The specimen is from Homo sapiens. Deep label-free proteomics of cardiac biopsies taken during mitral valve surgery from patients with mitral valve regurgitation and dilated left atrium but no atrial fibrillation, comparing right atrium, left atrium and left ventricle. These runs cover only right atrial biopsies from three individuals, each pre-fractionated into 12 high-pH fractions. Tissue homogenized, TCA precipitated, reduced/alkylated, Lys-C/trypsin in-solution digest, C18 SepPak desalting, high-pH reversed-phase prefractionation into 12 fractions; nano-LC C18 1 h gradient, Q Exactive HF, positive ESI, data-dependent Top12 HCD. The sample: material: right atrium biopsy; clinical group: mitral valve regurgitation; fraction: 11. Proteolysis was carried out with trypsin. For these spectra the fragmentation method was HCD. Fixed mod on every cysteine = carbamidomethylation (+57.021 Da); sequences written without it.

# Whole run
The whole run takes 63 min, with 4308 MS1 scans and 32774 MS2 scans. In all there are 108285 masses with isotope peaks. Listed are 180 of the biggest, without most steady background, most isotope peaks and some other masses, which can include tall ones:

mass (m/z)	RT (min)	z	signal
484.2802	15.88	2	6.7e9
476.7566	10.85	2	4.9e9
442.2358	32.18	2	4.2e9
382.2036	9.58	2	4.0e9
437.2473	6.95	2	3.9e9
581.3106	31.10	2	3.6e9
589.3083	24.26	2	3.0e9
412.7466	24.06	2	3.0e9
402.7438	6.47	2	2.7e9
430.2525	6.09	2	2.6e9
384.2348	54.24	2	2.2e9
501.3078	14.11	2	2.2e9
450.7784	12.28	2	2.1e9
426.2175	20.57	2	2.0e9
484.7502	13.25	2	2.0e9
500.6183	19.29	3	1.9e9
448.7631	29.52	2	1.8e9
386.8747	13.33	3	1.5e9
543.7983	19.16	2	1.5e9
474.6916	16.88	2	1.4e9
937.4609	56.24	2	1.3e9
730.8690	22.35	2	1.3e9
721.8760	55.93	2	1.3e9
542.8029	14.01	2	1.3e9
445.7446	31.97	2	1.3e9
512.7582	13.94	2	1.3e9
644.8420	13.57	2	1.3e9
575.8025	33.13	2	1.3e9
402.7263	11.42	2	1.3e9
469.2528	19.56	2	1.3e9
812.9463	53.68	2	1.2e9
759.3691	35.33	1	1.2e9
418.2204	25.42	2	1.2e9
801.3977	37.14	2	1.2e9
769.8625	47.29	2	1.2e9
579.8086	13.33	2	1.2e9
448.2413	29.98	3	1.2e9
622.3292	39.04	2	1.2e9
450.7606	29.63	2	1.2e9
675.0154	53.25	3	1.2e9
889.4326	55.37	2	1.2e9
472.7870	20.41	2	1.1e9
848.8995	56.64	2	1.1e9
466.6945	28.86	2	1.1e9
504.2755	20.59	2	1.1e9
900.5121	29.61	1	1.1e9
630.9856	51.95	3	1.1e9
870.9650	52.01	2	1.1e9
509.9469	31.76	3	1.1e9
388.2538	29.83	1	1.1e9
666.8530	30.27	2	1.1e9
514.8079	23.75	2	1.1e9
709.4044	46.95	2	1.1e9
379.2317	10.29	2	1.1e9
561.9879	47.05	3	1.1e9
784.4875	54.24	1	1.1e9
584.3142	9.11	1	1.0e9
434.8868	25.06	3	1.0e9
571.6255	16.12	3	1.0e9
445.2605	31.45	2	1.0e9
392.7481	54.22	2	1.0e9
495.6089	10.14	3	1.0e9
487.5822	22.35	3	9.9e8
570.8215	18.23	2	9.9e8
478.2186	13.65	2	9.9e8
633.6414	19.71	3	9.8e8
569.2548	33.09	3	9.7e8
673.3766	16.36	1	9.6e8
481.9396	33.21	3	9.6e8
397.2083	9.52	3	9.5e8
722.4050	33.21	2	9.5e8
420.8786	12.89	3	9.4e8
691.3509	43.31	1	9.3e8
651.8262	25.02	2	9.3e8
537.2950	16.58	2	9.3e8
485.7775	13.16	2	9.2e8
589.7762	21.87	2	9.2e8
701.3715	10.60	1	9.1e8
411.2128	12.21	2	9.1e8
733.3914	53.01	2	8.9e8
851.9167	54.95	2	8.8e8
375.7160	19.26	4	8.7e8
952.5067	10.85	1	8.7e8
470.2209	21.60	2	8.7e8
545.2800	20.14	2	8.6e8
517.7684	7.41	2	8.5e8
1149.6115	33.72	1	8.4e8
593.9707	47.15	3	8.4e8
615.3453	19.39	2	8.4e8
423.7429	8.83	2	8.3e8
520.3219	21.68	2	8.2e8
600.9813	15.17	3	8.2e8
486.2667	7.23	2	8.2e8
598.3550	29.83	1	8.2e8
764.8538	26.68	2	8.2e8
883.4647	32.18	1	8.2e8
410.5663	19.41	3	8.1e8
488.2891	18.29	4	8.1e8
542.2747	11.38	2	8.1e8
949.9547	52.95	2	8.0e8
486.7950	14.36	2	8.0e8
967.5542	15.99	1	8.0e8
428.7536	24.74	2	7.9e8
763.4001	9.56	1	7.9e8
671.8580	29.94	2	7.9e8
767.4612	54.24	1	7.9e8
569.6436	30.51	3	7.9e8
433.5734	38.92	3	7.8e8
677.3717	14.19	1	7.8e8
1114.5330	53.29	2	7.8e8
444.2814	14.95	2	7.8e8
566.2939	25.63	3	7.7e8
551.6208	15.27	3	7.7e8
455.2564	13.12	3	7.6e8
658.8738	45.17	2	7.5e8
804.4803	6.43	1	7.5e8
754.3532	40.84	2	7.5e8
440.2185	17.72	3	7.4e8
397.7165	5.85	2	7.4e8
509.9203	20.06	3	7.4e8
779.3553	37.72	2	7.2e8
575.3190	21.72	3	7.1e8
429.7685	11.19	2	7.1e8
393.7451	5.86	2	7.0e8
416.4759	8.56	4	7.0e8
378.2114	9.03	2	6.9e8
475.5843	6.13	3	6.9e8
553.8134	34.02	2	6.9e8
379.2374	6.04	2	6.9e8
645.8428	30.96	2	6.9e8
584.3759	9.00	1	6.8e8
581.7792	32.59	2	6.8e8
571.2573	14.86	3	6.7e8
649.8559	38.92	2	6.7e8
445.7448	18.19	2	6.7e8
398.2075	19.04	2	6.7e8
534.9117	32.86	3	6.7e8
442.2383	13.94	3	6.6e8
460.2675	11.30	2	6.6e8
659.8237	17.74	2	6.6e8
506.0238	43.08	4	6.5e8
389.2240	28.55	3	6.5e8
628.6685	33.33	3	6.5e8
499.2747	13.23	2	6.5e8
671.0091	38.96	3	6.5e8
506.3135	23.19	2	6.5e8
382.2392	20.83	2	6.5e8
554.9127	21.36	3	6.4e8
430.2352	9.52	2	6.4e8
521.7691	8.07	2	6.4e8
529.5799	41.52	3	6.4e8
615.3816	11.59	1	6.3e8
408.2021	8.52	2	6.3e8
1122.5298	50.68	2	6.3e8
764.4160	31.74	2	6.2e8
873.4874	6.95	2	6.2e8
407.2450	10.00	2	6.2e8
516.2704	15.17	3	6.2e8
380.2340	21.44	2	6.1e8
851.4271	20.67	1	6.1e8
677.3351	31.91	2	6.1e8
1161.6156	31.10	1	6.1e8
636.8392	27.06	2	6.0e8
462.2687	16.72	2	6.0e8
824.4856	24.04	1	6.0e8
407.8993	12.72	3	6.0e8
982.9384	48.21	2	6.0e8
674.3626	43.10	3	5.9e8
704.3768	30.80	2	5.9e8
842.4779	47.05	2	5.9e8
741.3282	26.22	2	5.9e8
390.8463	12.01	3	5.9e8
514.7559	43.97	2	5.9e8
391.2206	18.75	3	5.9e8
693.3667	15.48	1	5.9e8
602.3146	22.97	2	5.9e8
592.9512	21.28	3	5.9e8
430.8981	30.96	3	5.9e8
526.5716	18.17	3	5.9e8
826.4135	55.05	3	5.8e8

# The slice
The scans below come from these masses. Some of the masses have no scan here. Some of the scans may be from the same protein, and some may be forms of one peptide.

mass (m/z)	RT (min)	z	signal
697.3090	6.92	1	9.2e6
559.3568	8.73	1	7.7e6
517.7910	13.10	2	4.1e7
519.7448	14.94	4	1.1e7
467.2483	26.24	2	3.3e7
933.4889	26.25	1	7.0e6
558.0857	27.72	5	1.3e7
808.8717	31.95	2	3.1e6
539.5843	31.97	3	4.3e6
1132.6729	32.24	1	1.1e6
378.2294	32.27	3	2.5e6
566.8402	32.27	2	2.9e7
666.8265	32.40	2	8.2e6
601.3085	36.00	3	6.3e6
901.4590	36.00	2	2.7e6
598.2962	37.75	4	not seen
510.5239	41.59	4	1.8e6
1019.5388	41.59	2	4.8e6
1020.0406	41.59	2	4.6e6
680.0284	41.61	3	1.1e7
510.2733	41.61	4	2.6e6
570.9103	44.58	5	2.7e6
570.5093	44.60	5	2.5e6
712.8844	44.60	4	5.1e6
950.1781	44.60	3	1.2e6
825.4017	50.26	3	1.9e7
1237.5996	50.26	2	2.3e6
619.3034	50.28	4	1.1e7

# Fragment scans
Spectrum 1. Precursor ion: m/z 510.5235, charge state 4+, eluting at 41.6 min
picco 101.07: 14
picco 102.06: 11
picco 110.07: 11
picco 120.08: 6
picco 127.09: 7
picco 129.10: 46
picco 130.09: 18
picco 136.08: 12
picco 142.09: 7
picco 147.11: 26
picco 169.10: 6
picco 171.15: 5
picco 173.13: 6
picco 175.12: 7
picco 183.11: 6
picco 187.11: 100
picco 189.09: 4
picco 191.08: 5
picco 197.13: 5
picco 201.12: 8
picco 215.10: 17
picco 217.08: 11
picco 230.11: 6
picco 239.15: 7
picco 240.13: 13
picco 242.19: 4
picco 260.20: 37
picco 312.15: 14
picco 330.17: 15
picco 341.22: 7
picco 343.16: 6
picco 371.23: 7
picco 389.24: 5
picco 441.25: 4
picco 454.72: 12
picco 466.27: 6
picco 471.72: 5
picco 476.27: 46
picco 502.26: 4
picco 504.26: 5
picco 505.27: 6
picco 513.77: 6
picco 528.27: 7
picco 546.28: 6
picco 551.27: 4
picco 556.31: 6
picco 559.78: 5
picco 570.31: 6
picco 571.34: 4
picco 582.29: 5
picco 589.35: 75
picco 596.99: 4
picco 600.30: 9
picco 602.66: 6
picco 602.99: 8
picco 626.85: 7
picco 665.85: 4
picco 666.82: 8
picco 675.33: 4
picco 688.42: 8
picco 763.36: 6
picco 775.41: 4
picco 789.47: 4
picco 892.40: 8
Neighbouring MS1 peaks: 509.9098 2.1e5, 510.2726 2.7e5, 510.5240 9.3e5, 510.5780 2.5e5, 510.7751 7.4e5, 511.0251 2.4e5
Hits:
1) DVQKEYEKTQTVLSELK with an M+1 precursor (prob. 99%)
Peak identities: 147.11 = y1 | 260.20 = y2 | 389.24 = y3 | 476.27 = y4 | 589.35 = y5 | 688.42 = y6 | 789.47 = y7 | 215.10 = b2 | 343.16 = b3 | 600.30 = b5 | 763.36 = b6 | 892.40 = b7 | 129.10 = y1-H2O | 130.09 = y1-NH3 | 242.19 = y2-H2O | 371.23 = y3-H2O | 571.34 = y5-H2O | 775.41 = y13-H2O++ | 582.29 = b5-H2O | 666.82 = b11-H2O++ | 187.11 = a2 | 173.13 = int. TV-CO | 183.11 = int. TV-H2O | 189.09 = int. SE-CO | 201.12 = int. TV | 217.08 = int. SE | 230.11 = int. TQ | 312.15 = int. LSE-H2O | 330.17 = int. LSE | 101.07 = imm(Q) | 102.06 = imm(E) | 136.08 = imm(Y)

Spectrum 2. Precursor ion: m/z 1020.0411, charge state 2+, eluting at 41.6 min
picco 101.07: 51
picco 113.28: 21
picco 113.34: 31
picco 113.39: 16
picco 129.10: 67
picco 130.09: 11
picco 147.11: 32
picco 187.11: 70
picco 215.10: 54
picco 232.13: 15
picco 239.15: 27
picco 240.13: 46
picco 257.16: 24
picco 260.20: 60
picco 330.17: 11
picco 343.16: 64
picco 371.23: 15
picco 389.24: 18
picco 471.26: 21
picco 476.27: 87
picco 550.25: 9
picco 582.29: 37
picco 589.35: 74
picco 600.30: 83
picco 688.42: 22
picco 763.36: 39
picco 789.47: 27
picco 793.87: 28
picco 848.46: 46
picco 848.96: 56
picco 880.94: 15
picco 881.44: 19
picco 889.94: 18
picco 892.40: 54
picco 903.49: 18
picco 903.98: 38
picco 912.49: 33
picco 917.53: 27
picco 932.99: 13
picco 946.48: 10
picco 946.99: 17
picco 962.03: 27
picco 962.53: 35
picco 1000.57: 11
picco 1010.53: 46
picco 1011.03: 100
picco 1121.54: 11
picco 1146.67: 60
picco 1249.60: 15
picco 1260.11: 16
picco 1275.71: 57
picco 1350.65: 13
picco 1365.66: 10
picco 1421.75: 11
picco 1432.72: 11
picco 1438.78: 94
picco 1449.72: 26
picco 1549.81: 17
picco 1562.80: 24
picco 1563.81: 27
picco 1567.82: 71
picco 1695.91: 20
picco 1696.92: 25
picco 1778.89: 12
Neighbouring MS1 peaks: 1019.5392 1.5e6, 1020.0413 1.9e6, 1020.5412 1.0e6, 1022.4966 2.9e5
Hits:
1) DVQKEYEKTQTVLSELK with an M+1 precursor (prob. 99%)
Peak identities: 147.11 = y1 | 260.20 = y2 | 389.24 = y3 | 476.27 = y4 | 589.35 = y5 | 688.42 = y6 | 789.47 = y7 | 917.53 = y8 | 1146.67 = y10 | 1275.71 = y11 | 1438.78 = y12 | 1567.82 = y13 | 1695.91 = y14 | 848.46 = y14++ | 912.49 = y15++ | 962.03 = y16++ | 215.10 = b2 | 343.16 = b3 | 471.26 = b4 | 600.30 = b5 | 763.36 = b6 | 892.40 = b7 | 1121.54 = b9 | 1249.60 = b10 | 1350.65 = b11 | 1449.72 = b12 | 1562.80 = b13 | 1778.89 = b15 | 889.94 = b15++ | 946.48 = b16++ | 129.10 = y1-H2O | 130.09 = y1-NH3 | 371.23 = y3-H2O | 1000.57 = y9-H2O | 1421.75 = y12-NH3 | 1549.81 = y13-H2O | 903.49 = y15-H2O++ | 903.98 = y15-NH3++ | 582.29 = b5-H2O | 880.94 = b15-H2O++ | 881.44 = b15-NH3++ | 187.11 = a2 | 1010.53 = prec-H2O++ | 1011.03 = prec-NH3++ | 257.16 = int. QK | 330.17 = int. LSE | 550.25 = int. KEYE | 101.07 = imm(Q) | 848.96 = y14++ 13C | 946.99 = b16++ 13C | 962.53 = y16++ 13C | 1563.81 = b13 13C | 1696.92 = y14 13C

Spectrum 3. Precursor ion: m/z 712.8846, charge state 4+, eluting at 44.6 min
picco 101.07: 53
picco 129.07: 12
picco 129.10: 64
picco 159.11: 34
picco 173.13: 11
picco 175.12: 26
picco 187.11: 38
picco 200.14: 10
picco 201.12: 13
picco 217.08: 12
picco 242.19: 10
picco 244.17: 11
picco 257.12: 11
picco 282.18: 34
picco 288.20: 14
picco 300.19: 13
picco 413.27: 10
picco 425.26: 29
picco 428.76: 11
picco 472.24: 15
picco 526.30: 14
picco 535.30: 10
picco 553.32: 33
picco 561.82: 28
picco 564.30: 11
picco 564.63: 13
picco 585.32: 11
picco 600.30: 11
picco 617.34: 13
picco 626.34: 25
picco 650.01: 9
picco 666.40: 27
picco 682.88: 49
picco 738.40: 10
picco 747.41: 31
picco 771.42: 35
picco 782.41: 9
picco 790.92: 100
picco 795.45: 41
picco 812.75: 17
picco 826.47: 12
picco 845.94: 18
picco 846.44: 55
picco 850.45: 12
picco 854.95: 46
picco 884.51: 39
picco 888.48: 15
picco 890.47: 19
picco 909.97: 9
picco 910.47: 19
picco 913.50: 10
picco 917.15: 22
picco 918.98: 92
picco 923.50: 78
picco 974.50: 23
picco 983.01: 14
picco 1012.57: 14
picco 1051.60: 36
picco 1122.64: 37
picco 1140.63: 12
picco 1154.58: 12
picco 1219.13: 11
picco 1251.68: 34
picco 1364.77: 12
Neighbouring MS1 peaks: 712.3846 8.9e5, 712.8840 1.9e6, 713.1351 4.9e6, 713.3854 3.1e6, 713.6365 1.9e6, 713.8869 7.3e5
Hits:
1) VSLLKDDLQGAQSEIEAKQEIQHLR (prob. 99%)
Peak identities: 175.12 = y1 | 288.20 = y2 | 425.26 = y3 | 553.32 = y4 | 666.40 = y5 | 795.45 = y6 | 923.50 = y7 | 1051.60 = y8 | 526.30 = y8++ | 1122.64 = y9 | 561.82 = y9++ | 1251.68 = y10 | 626.34 = y10++ | 1364.77 = y11 | 682.88 = y11++ | 747.41 = y12++ | 790.92 = y13++ | 854.95 = y14++ | 890.47 = y15++ | 918.98 = y16++ | 983.01 = y17++ | 1154.58 = y20++ | 812.75 = y21+++ | 850.45 = y22+++ | 917.15 = y24+++ | 187.11 = b2 | 300.19 = b3 | 413.27 = b4 | 771.42 = b7 | 884.51 = b8 | 1012.57 = b9 | 535.30 = b10++ | 1140.63 = b11 | 617.34 = y10-H2O++ | 738.40 = y12-H2O++ | 782.41 = y13-NH3++ | 845.94 = y14-H2O++ | 846.44 = y14-NH3++ | 909.97 = y16-H2O++ | 910.47 = y16-NH3++ | 974.50 = y17-NH3++ | 282.18 = b3-H2O | 159.11 = a2 | 129.07 = int. GA | 173.13 = int. SL-CO | 200.14 = int. AK | 201.12 = int. SL | 217.08 = int. SE | 242.19 = int. LK | 257.12 = int. QGA | 472.24 = int. LKDD | 101.07 = imm(Q)

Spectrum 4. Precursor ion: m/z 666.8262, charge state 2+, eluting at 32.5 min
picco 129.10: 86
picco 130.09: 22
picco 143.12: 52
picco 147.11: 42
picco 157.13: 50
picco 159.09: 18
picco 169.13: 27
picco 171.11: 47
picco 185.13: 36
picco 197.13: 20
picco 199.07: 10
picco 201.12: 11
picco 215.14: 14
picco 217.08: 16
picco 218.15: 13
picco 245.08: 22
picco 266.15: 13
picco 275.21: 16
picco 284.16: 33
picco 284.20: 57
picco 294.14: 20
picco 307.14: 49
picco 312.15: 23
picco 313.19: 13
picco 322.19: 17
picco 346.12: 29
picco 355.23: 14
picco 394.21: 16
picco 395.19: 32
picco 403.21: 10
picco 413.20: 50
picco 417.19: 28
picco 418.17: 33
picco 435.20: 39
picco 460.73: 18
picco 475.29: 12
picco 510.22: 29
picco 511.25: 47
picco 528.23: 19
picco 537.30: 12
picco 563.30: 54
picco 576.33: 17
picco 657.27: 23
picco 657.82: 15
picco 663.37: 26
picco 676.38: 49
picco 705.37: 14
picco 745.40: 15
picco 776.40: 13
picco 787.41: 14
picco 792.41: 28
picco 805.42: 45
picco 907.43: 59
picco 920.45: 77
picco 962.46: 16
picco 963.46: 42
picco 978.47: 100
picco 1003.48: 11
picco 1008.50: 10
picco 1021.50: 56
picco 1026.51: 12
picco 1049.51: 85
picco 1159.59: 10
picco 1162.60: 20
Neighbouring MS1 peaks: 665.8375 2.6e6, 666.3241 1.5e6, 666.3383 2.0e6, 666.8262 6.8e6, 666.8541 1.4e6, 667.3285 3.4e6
Hits:
1) [-17.0265]-QSITDELKQCK (prob. 99%)
Peak identities: 147.11 = y1 | 307.14 = y2 | 435.20 = y3 | 563.30 = y4 | 676.38 = y5 | 805.42 = y6 | 403.21 = y6++ | 920.45 = y7 | 460.73 = y7++ | 1021.50 = y8 | 511.25 = y8++ | 199.07 = b2 | 312.15 = b3 | 413.20 = b4 | 528.23 = b5 | 657.27 = b6 | 1026.51 = b9 | 129.10 = y1-H2O | 130.09 = y1-NH3 | 417.19 = y3-H2O | 418.17 = y3-NH3 | 787.41 = y6-H2O | 394.21 = y6-H2O++ | 1003.48 = y8-H2O | 294.14 = b3-H2O | 395.19 = b4-H2O | 510.22 = b5-H2O | 1008.50 = b9-H2O | 284.16 = a3 | 657.82 = prec-H2O++ | 197.13 = int. IT-H2O | 201.12 = int. SI | 215.14 = int. IT | 217.08 = int. TD | 245.08 = int. DE | 346.12 = int. TDE
Likely co-fragmented peptide: GILAADESTGSIAK/2 at m/z 666.85, with 171.11 = b2 | 218.15 = y2 | 284.20 = b3 | 355.23 = b4 | 475.29 = y5 | 576.33 = y6 | 663.37 = y7 | 792.41 = y8 | 907.43 = y9 | 978.47 = y10 | 1049.51 = y11 | 1162.60 = y12

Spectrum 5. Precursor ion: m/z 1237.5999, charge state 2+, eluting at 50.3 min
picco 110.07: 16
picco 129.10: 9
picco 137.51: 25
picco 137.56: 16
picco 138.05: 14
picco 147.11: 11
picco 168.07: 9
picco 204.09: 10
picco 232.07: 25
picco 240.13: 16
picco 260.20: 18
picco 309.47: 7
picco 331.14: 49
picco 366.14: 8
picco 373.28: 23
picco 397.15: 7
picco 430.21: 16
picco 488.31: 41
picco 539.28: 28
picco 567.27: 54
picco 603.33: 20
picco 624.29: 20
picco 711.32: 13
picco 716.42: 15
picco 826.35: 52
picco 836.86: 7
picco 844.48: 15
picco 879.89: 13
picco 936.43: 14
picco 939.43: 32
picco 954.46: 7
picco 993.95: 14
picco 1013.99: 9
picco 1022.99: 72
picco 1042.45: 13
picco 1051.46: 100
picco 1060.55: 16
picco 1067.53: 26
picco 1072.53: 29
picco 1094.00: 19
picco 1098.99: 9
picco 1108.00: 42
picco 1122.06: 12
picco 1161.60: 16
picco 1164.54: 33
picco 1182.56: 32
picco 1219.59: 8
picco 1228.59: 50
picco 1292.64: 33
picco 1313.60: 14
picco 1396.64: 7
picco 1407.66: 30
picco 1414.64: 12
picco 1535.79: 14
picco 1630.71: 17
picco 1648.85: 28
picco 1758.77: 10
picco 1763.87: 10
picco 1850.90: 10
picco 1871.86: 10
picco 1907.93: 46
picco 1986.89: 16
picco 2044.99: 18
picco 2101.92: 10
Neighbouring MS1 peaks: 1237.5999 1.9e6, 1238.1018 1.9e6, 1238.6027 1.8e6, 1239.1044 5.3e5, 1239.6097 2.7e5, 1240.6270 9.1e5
Hits:
1) ACVVHGSDLKDMTSEQLDDILK (prob. 99%)
Peak identities: 147.11 = y1 | 260.20 = y2 | 373.28 = y3 | 488.31 = y4 | 603.33 = y5 | 716.42 = y6 | 844.48 = y7 | 1060.55 = y9 | 1161.60 = y10 | 1292.64 = y11 | 1407.66 = y12 | 1648.85 = y14 | 1763.87 = y15 | 1850.90 = y16 | 1907.93 = y17 | 954.46 = y17++ | 2044.99 = y18 | 1022.99 = y18++ | 1072.53 = y19++ | 1122.06 = y20++ | 232.07 = b2 | 331.14 = b3 | 430.21 = b4 | 567.27 = b5 | 624.29 = b6 | 711.32 = b7 | 826.35 = b8 | 939.43 = b9 | 1067.53 = b10 | 1182.56 = b11 | 1313.60 = b12 | 1414.64 = b13 | 1630.71 = b15 | 1758.77 = b16 | 879.89 = b16++ | 1871.86 = b17 | 936.43 = b17++ | 1986.89 = b18 | 993.95 = b18++ | 2101.92 = b19 | 1051.46 = b19++ | 1108.00 = b20++ | 1164.54 = b21++ | 129.10 = y1-H2O | 1013.99 = y18-H2O++ | 1396.64 = b13-H2O | 1042.45 = b19-H2O++ | 1098.99 = b20-H2O++ | 539.28 = a5 | 1228.59 = prec-H2O++ | 397.15 = int. HGSD | 110.07 = imm(H)

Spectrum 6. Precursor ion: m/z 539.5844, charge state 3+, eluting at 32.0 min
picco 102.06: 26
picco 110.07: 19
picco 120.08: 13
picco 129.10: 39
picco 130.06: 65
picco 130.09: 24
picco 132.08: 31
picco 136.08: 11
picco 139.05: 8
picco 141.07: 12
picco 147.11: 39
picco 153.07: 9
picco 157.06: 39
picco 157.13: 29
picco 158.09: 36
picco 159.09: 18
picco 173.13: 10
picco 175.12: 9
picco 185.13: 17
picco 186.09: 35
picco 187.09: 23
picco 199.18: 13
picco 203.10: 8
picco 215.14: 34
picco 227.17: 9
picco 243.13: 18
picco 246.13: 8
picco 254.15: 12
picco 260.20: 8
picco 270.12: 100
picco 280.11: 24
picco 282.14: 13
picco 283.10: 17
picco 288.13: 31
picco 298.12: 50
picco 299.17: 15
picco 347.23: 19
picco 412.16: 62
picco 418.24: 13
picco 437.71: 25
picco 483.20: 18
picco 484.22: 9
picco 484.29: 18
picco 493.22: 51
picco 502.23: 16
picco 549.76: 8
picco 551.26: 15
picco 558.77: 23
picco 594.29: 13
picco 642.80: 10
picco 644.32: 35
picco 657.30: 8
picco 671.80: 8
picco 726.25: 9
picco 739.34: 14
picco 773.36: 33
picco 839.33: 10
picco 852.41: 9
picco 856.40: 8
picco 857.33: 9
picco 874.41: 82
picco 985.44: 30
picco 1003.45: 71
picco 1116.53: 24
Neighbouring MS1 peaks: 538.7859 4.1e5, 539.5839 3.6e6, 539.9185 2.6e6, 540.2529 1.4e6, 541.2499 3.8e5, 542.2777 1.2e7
Hits:
1) EWNALETECHSLK (prob. 99%)
Peak identities: 147.11 = y1 | 260.20 = y2 | 347.23 = y3 | 484.29 = y4 | 644.32 = y5 | 773.36 = y6 | 874.41 = y7 | 437.71 = y7++ | 1003.45 = y8 | 502.23 = y8++ | 1116.53 = y9 | 558.77 = y9++ | 594.29 = y10++ | 129.10 = y1-H2O | 130.09 = y1-NH3 | 856.40 = y7-H2O | 985.44 = y8-H2O | 493.22 = y8-H2O++ | 549.76 = y9-H2O++ | 642.80 = y11-NH3++ | 298.12 = b2-H2O | 412.16 = b3-H2O | 483.20 = b4-H2O | 102.06 = a1 | 288.13 = a2 | 157.13 = int. AL-CO | 158.09 = int. NA-CO | 185.13 = int. AL | 186.09 = int. NA | 215.14 = int. LE-CO | 243.13 = int. LE | 299.17 = int. NAL | 110.07 = imm(H) | 159.09 = imm(W)

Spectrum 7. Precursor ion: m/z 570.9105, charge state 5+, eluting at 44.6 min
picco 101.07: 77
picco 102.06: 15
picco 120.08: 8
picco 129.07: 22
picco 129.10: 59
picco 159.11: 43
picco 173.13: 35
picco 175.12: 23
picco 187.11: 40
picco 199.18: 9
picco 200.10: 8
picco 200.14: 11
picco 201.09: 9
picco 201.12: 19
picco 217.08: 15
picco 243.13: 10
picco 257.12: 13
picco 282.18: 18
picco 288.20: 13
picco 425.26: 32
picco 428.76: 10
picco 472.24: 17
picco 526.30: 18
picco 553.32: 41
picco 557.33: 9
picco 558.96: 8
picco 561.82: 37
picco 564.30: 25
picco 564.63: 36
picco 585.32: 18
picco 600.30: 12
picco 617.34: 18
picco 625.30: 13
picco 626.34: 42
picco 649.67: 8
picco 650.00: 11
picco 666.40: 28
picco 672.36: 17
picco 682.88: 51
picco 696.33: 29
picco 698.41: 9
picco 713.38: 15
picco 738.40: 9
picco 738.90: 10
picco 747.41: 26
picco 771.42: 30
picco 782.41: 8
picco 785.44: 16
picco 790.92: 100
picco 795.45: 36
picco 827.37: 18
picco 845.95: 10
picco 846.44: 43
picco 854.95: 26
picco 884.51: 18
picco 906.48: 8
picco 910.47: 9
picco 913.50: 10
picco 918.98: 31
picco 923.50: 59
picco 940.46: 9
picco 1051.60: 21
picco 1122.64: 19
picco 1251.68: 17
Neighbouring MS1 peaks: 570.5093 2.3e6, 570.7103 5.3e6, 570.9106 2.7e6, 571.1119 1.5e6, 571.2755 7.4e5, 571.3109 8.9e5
Hits:
1) VSLLKDDLQGAQSEIEAKQEIQHLR with an M+2 precursor (prob. 99%)
Peak identities: 175.12 = y1 | 288.20 = y2 | 425.26 = y3 | 553.32 = y4 | 666.40 = y5 | 795.45 = y6 | 923.50 = y7 | 1051.60 = y8 | 526.30 = y8++ | 1122.64 = y9 | 561.82 = y9++ | 1251.68 = y10 | 626.34 = y10++ | 682.88 = y11++ | 747.41 = y12++ | 790.92 = y13++ | 854.95 = y14++ | 918.98 = y16++ | 187.11 = b2 | 771.42 = b7 | 884.51 = b8 | 906.48 = y7-NH3 | 617.34 = y10-H2O++ | 738.40 = y12-H2O++ | 782.41 = y13-NH3++ | 845.95 = y14-H2O++ | 846.44 = y14-NH3++ | 910.47 = y16-NH3++ | 282.18 = b3-H2O | 159.11 = a2 | 129.07 = int. GA | 173.13 = int. SL-CO | 200.10 = int. AQ | 200.14 = int. AK | 201.09 = int. EA | 201.12 = int. SL | 217.08 = int. SE | 243.13 = int. EI | 257.12 = int. QGA | 472.24 = int. LKDD | 101.07 = imm(Q) | 102.06 = imm(E) | 738.90 = y12-H2O++ 13C

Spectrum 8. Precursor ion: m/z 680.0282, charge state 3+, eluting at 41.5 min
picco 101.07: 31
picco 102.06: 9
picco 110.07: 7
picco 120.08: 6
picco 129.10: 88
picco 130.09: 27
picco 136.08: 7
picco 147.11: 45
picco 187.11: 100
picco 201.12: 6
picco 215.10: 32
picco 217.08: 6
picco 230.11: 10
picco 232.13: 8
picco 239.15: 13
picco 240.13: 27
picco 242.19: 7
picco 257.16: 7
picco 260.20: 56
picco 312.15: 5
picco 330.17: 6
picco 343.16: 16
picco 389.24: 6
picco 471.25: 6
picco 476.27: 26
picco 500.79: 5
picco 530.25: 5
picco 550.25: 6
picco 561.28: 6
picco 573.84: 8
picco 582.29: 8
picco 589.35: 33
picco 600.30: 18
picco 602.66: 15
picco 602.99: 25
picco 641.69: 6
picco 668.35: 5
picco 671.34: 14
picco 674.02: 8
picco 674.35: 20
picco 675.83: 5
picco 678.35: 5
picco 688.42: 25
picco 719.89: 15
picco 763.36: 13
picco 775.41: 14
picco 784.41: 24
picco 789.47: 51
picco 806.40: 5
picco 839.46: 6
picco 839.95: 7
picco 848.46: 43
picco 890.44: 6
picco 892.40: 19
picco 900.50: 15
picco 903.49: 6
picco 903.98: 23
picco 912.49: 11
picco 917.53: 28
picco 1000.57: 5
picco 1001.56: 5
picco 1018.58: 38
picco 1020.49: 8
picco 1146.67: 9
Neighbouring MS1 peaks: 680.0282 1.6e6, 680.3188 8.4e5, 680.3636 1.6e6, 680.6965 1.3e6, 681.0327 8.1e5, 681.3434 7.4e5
Hits:
1) DVQKEYEKTQTVLSELK (prob. 99%)
Peak identities: 147.11 = y1 | 260.20 = y2 | 389.24 = y3 | 476.27 = y4 | 589.35 = y5 | 688.42 = y6 | 789.47 = y7 | 917.53 = y8 | 1018.58 = y9 | 1146.67 = y10 | 573.84 = y10++ | 719.89 = y12++ | 784.41 = y13++ | 848.46 = y14++ | 912.49 = y15++ | 641.69 = y16+++ | 215.10 = b2 | 343.16 = b3 | 471.25 = b4 | 600.30 = b5 | 763.36 = b6 | 892.40 = b7 | 1020.49 = b8 | 561.28 = b9++ | 675.83 = b11++ | 129.10 = y1-H2O | 130.09 = y1-NH3 | 242.19 = y2-H2O | 900.50 = y8-NH3 | 1000.57 = y9-H2O | 500.79 = y9-H2O++ | 775.41 = y13-H2O++ | 839.46 = y14-H2O++ | 839.95 = y14-NH3++ | 903.49 = y15-H2O++ | 903.98 = y15-NH3++ | 582.29 = b5-H2O | 187.11 = a2 | 674.02 = prec-H2O+++ | 674.35 = prec-NH3+++ | 201.12 = int. TV | 217.08 = int. SE | 230.11 = int. TQ | 257.16 = int. QK | 312.15 = int. LSE-H2O | 330.17 = int. LSE | 550.25 = int. KEYE | 101.07 = imm(Q) | 102.06 = imm(E) | 136.08 = imm(Y)

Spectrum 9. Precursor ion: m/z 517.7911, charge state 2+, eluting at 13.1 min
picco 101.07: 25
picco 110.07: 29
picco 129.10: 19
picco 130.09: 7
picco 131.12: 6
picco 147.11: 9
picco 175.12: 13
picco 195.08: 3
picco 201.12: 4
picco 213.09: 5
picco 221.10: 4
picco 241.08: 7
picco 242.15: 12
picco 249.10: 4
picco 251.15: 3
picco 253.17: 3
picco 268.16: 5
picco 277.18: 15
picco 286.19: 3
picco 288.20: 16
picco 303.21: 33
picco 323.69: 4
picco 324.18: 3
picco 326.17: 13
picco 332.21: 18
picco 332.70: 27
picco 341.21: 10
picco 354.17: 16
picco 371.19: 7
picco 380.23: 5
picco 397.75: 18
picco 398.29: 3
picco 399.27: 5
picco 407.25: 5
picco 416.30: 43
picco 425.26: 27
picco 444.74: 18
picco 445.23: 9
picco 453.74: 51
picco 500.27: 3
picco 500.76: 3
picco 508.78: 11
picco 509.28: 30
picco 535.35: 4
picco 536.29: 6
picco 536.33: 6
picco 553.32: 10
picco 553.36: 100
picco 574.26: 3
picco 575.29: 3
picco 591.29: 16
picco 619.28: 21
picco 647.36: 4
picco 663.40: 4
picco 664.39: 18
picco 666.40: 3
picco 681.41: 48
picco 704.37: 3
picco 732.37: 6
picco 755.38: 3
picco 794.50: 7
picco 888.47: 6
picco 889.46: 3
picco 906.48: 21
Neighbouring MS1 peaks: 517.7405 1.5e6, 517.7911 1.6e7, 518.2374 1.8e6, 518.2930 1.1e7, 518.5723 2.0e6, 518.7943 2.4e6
Hits:
1) [-17.0265]-QEIQHLRK (prob. 99%)
Peak identities: 147.11 = y1 | 303.21 = y2 | 416.30 = y3 | 553.36 = y4 | 277.18 = y4++ | 681.41 = y5 | 341.21 = y5++ | 794.50 = y6 | 397.75 = y6++ | 241.08 = b2 | 354.17 = b3 | 619.28 = b5 | 732.37 = b6 | 888.47 = b7 | 444.74 = b7++ | 129.10 = y1-H2O | 130.09 = y1-NH3 | 286.19 = y2-NH3 | 398.29 = y3-H2O | 399.27 = y3-NH3 | 535.35 = y4-H2O | 536.33 = y4-NH3 | 664.39 = y5-NH3 | 332.70 = y5-NH3++ | 213.09 = a2 | 326.17 = a3 | 591.29 = a5 | 704.37 = a6 | 508.78 = prec-H2O++ | 509.28 = prec-NH3++ | 242.15 = int. IQ | 251.15 = int. HL | 371.19 = int. EIQ | 407.25 = int. HLR | 101.07 = imm(Q) | 110.07 = imm(H)

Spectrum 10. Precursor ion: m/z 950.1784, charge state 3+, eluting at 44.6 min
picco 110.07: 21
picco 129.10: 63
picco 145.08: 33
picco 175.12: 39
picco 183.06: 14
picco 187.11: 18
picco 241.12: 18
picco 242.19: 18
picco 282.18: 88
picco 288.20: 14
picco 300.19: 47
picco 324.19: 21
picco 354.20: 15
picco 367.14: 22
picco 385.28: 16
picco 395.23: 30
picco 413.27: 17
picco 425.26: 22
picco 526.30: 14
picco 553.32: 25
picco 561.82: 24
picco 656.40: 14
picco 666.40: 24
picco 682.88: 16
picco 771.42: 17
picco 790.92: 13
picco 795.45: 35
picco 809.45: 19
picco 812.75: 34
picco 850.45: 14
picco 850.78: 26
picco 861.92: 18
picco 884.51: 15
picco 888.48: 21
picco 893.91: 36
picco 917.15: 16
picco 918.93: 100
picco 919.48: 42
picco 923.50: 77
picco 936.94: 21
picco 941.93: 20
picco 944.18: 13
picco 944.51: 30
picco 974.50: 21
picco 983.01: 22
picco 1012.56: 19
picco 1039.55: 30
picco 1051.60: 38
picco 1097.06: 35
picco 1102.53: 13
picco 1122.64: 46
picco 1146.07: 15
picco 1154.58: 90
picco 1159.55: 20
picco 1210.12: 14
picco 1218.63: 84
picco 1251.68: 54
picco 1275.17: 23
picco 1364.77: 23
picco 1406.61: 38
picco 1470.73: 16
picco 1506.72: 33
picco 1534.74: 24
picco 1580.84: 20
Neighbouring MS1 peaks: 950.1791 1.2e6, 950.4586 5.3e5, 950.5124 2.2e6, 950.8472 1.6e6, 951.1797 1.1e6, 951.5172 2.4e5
The same neutral mass as scan 3, in a different charge state and at about the same time. Recurring here: scan 3's y10, y11, y11++, y13++, y17++, y20++, y22+++ and y24+++.
Hits:
1) VSLLKDDLQGAQSEIEAKQEIQHLR (prob. 99%)
Peak identities: 175.12 = y1 | 288.20 = y2 | 425.26 = y3 | 553.32 = y4 | 666.40 = y5 | 795.45 = y6 | 923.50 = y7 | 1051.60 = y8 | 526.30 = y8++ | 1122.64 = y9 | 561.82 = y9++ | 1251.68 = y10 | 1364.77 = y11 | 682.88 = y11++ | 1580.84 = y13 | 790.92 = y13++ | 983.01 = y17++ | 1039.55 = y18++ | 1097.06 = y19++ | 1154.58 = y20++ | 1218.63 = y21++ | 1275.17 = y22++ | 850.45 = y22+++ | 917.15 = y24+++ | 187.11 = b2 | 300.19 = b3 | 413.27 = b4 | 656.40 = b6 | 771.42 = b7 | 884.51 = b8 | 1012.56 = b9 | 974.50 = y17-NH3++ | 1146.07 = y20-NH3++ | 1210.12 = y21-NH3++ | 282.18 = b3-H2O | 385.28 = a4 | 944.18 = prec-H2O+++ | 944.51 = prec-NH3+++ | 242.19 = int. LK | 110.07 = imm(H) | 850.78 = y22+++ 13C

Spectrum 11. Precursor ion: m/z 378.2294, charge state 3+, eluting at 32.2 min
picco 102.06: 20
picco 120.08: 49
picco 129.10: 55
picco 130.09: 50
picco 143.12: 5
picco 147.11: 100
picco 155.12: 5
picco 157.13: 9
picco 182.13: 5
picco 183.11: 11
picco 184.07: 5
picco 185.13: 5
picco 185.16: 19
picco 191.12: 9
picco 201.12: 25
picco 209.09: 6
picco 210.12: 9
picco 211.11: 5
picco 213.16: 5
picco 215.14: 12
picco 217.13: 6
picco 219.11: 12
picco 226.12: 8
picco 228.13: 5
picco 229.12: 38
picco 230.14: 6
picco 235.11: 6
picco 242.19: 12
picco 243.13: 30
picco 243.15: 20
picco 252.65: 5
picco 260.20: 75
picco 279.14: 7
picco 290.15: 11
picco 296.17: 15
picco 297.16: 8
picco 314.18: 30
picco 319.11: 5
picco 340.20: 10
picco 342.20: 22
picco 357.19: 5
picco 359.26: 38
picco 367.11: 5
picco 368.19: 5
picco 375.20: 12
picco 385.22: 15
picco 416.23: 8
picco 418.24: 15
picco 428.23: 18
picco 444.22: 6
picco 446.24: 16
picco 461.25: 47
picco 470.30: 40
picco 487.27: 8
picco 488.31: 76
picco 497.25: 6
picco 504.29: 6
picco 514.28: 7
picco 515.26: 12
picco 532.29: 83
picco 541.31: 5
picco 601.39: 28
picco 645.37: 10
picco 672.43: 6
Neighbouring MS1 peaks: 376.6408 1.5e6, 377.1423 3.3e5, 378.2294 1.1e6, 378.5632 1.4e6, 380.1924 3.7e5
Hits:
1) NKAFALEVIK (prob. 99%)
Peak identities: 147.11 = y1 | 260.20 = y2 | 359.26 = y3 | 488.31 = y4 | 601.39 = y5 | 672.43 = y6 | 243.15 = b2 | 314.18 = b3 | 461.25 = b4 | 532.29 = b5 | 645.37 = b6 | 129.10 = y1-H2O | 130.09 = y1-NH3 | 242.19 = y2-H2O | 470.30 = y4-H2O | 226.12 = b2-NH3 | 296.17 = b3-H2O | 297.16 = b3-NH3 | 444.22 = b4-NH3 | 514.28 = b5-H2O | 515.26 = b5-NH3 | 504.29 = a5 | 157.13 = int. AL-CO | 185.13 = int. AL | 185.16 = int. VI-CO | 191.12 = int. AF-CO | 201.12 = int. EV-CO | 211.11 = int. EV-H2O | 213.16 = int. VI | 215.14 = int. LE-CO | 219.11 = int. AF | 229.12 = int. EV | 243.13 = int. LE | 290.15 = int. AFA | 342.20 = int. LEV | 418.24 = int. KAFA | 102.06 = imm(E) | 120.08 = imm(F)

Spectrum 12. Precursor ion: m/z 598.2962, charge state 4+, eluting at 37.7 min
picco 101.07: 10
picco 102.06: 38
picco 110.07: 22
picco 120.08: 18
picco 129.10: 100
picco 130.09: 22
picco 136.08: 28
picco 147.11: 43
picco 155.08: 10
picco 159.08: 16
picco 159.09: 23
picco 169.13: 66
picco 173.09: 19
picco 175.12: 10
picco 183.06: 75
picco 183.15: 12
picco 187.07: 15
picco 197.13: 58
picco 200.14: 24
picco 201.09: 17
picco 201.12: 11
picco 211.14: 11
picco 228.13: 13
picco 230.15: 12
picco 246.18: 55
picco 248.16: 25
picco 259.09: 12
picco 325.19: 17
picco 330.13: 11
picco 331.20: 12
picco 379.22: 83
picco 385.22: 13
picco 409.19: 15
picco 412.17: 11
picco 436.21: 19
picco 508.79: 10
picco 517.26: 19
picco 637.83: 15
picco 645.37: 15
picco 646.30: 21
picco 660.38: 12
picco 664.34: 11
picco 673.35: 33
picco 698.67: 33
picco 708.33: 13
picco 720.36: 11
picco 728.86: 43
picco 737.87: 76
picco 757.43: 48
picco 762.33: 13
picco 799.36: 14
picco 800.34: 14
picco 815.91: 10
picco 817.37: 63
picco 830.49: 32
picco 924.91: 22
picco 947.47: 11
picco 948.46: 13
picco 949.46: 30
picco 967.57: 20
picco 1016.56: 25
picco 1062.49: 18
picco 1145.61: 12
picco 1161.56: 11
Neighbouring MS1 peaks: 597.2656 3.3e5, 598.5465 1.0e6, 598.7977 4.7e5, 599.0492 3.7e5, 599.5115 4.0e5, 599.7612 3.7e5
Hits:
1) KTTGEENGVEAEEWGKFLHTK (prob. 99%)
Peak identities: 147.11 = y1 | 248.16 = y2 | 385.22 = y3 | 645.37 = y5 | 830.49 = y7 | 1016.56 = y8 | 508.79 = y8++ | 1145.61 = y9 | 637.83 = y10++ | 673.35 = y11++ | 737.87 = y12++ | 815.91 = y14++ | 230.15 = b2 | 331.20 = b3 | 517.26 = b5 | 646.30 = b6 | 817.37 = b8 | 409.19 = b8++ | 129.10 = y1-H2O | 130.09 = y1-NH3 | 664.34 = y11-H2O++ | 728.86 = y12-H2O++ | 799.36 = b8-H2O | 800.34 = b8-NH3 | 330.13 = int. EAE | 102.06 = imm(E) | 110.07 = imm(H) | 120.08 = imm(F) | 159.09 = imm(W)

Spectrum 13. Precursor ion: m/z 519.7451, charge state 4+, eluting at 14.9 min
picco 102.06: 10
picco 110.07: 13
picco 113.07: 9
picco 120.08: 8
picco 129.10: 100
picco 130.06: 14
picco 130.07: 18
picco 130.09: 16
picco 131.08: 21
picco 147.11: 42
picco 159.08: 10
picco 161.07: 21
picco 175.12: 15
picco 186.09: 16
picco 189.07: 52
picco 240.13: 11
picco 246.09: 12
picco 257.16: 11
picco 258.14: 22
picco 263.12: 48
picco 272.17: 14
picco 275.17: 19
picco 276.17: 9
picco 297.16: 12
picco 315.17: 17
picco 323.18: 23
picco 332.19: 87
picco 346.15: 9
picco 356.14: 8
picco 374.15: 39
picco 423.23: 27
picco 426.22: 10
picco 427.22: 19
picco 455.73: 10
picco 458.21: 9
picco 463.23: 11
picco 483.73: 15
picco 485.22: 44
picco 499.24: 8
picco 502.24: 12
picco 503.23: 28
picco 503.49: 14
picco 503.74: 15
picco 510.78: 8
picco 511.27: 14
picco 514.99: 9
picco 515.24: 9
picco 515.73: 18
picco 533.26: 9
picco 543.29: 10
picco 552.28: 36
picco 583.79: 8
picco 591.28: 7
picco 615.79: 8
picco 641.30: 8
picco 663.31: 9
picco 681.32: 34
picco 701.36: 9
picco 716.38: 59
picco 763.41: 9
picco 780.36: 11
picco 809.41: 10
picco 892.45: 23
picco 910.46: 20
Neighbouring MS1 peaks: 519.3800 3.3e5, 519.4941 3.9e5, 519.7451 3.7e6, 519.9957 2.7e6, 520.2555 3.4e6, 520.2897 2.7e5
Hits: no peptide assigned

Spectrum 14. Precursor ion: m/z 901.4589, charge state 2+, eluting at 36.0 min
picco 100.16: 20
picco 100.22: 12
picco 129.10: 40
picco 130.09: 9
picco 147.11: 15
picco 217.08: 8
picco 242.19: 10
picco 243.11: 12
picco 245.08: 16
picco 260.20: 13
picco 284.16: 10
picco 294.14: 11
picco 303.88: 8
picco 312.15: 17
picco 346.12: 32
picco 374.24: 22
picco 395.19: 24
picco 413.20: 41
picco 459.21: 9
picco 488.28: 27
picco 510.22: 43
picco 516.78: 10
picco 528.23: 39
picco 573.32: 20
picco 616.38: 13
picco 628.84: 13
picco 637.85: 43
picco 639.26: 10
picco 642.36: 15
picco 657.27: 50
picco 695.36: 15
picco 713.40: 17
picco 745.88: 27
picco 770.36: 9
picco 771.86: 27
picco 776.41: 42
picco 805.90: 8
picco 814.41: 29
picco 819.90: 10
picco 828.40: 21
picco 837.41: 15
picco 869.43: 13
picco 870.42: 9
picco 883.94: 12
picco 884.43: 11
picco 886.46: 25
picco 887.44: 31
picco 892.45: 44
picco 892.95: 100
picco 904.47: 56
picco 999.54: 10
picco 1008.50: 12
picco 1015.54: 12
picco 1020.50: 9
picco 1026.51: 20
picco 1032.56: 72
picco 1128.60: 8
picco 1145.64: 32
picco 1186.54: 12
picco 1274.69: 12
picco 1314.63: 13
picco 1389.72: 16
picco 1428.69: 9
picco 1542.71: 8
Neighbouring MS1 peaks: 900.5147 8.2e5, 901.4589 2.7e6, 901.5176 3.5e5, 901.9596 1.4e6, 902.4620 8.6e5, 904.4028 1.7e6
Against scan 4, the neutral mass is about 469.27 Da heavier. The peaks in common include scan 4's b3, b4, b5, b6, b9 and y1. Moved by the same mass: that scan's y2 to 776.41 (y6 here), y3 to 904.47 (y7 here), y4 to 1032.56 (y8 here), y5 to 1145.64 (y9 here), y6 to 1274.69 (y10 here).
Hits:
1) [-17.0265]-QSITDELKQCKNNLK (prob. 99%)
Peak identities: 147.11 = y1 | 260.20 = y2 | 374.24 = y3 | 488.28 = y4 | 616.38 = y5 | 776.41 = y6 | 904.47 = y7 | 1032.56 = y8 | 516.78 = y8++ | 1145.64 = y9 | 573.32 = y9++ | 1274.69 = y10 | 637.85 = y10++ | 1389.72 = y11 | 695.36 = y11++ | 745.88 = y12++ | 312.15 = b3 | 413.20 = b4 | 528.23 = b5 | 657.27 = b6 | 770.36 = b7 | 1026.51 = b9 | 1186.54 = b10 | 1314.63 = b11 | 1542.71 = b13 | 771.86 = b13++ | 828.40 = b14++ | 129.10 = y1-H2O | 130.09 = y1-NH3 | 242.19 = y2-H2O | 887.44 = y7-NH3 | 1015.54 = y8-NH3 | 628.84 = y10-H2O++ | 294.14 = b3-H2O | 395.19 = b4-H2O | 510.22 = b5-H2O | 639.26 = b6-H2O | 1008.50 = b9-H2O | 819.90 = b14-NH3++ | 284.16 = a3 | 892.45 = prec-H2O++ | 892.95 = prec-NH3++ | 217.08 = int. TD | 245.08 = int. DE | 346.12 = int. TDE | 459.21 = int. ITDE

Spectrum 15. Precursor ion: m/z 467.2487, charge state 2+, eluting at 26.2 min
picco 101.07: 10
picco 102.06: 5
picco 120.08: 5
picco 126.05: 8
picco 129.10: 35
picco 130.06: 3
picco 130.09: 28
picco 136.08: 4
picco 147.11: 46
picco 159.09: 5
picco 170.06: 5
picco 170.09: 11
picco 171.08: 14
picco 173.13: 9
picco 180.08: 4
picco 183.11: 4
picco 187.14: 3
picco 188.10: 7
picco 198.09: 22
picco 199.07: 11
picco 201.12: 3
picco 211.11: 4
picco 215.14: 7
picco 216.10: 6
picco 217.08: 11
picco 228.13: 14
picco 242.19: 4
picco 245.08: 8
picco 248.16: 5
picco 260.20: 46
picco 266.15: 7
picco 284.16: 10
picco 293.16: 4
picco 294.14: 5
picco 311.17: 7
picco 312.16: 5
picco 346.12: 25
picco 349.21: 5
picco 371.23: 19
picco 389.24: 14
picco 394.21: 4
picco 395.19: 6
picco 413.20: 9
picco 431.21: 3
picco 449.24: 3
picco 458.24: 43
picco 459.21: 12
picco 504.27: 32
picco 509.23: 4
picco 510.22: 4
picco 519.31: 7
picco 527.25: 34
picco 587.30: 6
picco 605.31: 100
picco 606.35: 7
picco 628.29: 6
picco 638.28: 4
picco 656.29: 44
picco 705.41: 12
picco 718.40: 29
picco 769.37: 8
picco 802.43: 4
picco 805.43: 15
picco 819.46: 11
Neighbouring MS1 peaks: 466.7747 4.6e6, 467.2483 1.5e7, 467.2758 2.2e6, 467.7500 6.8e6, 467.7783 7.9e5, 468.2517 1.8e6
Hits:
1) QSITDELK (prob. 99%)
Peak identities: 147.11 = y1 | 260.20 = y2 | 389.24 = y3 | 504.27 = y4 | 605.31 = y5 | 718.40 = y6 | 805.43 = y7 | 216.10 = b2 | 129.10 = y1-H2O | 130.09 = y1-NH3 | 242.19 = y2-H2O | 371.23 = y3-H2O | 587.30 = y5-H2O | 198.09 = b2-H2O | 199.07 = b2-NH3 | 311.17 = b3-H2O | 312.16 = b3-NH3 | 413.20 = b4-NH3 | 527.25 = b5-H2O | 656.29 = b6-H2O | 769.37 = b7-H2O | 101.07 = a1 | 188.10 = a2 | 458.24 = prec-H2O++ | 173.13 = int. SI-CO | 183.11 = int. SI-H2O | 187.14 = int. IT-CO | 201.12 = int. SI | 215.14 = int. IT | 217.08 = int. TD | 245.08 = int. DE | 346.12 = int. TDE | 459.21 = int. ITDE | 102.06 = imm(E)
Likely co-fragmented peptide: INVSGLTTK/2 at m/z 466.77, with 228.13 = b2 | 248.16 = y2 | 349.21 = y3 | 519.31 = y5 | 606.35 = y6 | 705.41 = y7 | 819.46 = y8

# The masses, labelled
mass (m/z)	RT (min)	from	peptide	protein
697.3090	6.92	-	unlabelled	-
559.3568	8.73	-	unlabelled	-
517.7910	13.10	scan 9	[-17.0265]-QEIQHLRK	SLMAP
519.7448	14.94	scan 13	unlabelled	-
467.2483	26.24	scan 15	QSITDELK	SLMAP
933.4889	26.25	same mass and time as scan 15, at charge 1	QSITDELK	SLMAP
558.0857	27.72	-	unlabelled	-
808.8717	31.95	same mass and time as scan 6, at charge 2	EWNALETECHSLK	SLMAP
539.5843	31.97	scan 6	EWNALETECHSLK	SLMAP
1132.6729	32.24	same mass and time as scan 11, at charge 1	NKAFALEVIK	PPA2
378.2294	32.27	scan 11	NKAFALEVIK	PPA2
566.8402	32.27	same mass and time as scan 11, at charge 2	NKAFALEVIK	PPA2
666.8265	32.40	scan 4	[-17.0265]-QSITDELKQCK	SLMAP
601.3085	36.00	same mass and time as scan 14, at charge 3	[-17.0265]-QSITDELKQCKNNLK	SLMAP
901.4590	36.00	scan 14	[-17.0265]-QSITDELKQCKNNLK	SLMAP
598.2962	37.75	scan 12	KTTGEENGVEAEEWGKFLHTK	DNM1L
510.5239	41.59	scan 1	DVQKEYEKTQTVLSELK with an M+1 precursor	SLMAP
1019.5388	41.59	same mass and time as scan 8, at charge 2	DVQKEYEKTQTVLSELK	SLMAP
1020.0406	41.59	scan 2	DVQKEYEKTQTVLSELK with an M+1 precursor	SLMAP
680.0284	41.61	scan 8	DVQKEYEKTQTVLSELK	SLMAP
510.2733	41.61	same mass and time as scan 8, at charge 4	DVQKEYEKTQTVLSELK	SLMAP
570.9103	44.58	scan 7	VSLLKDDLQGAQSEIEAKQEIQHLR with an M+2 precursor	SLMAP
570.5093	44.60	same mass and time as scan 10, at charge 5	VSLLKDDLQGAQSEIEAKQEIQHLR	SLMAP
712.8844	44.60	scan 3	VSLLKDDLQGAQSEIEAKQEIQHLR	SLMAP
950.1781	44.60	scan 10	VSLLKDDLQGAQSEIEAKQEIQHLR	SLMAP
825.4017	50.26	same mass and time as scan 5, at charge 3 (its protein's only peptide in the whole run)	ACVVHGSDLKDMTSEQLDDILK	ATP1A1 (rests on one peptide)
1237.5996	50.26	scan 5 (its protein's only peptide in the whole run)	ACVVHGSDLKDMTSEQLDDILK	ATP1A1 (rests on one peptide)
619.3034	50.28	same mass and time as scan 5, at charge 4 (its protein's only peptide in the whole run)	ACVVHGSDLKDMTSEQLDDILK	ATP1A1 (rests on one peptide)

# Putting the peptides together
- Scans 1, 2, 3, 4, 6, 7, 8, 9, 10, 14 and 15: 7 peptides of Sarcolemmal membrane-associated protein (SLMAP, Q14BN4). These scans cover residues 479-504, 665-677, 749-765 and 776-790 of its 828 residues.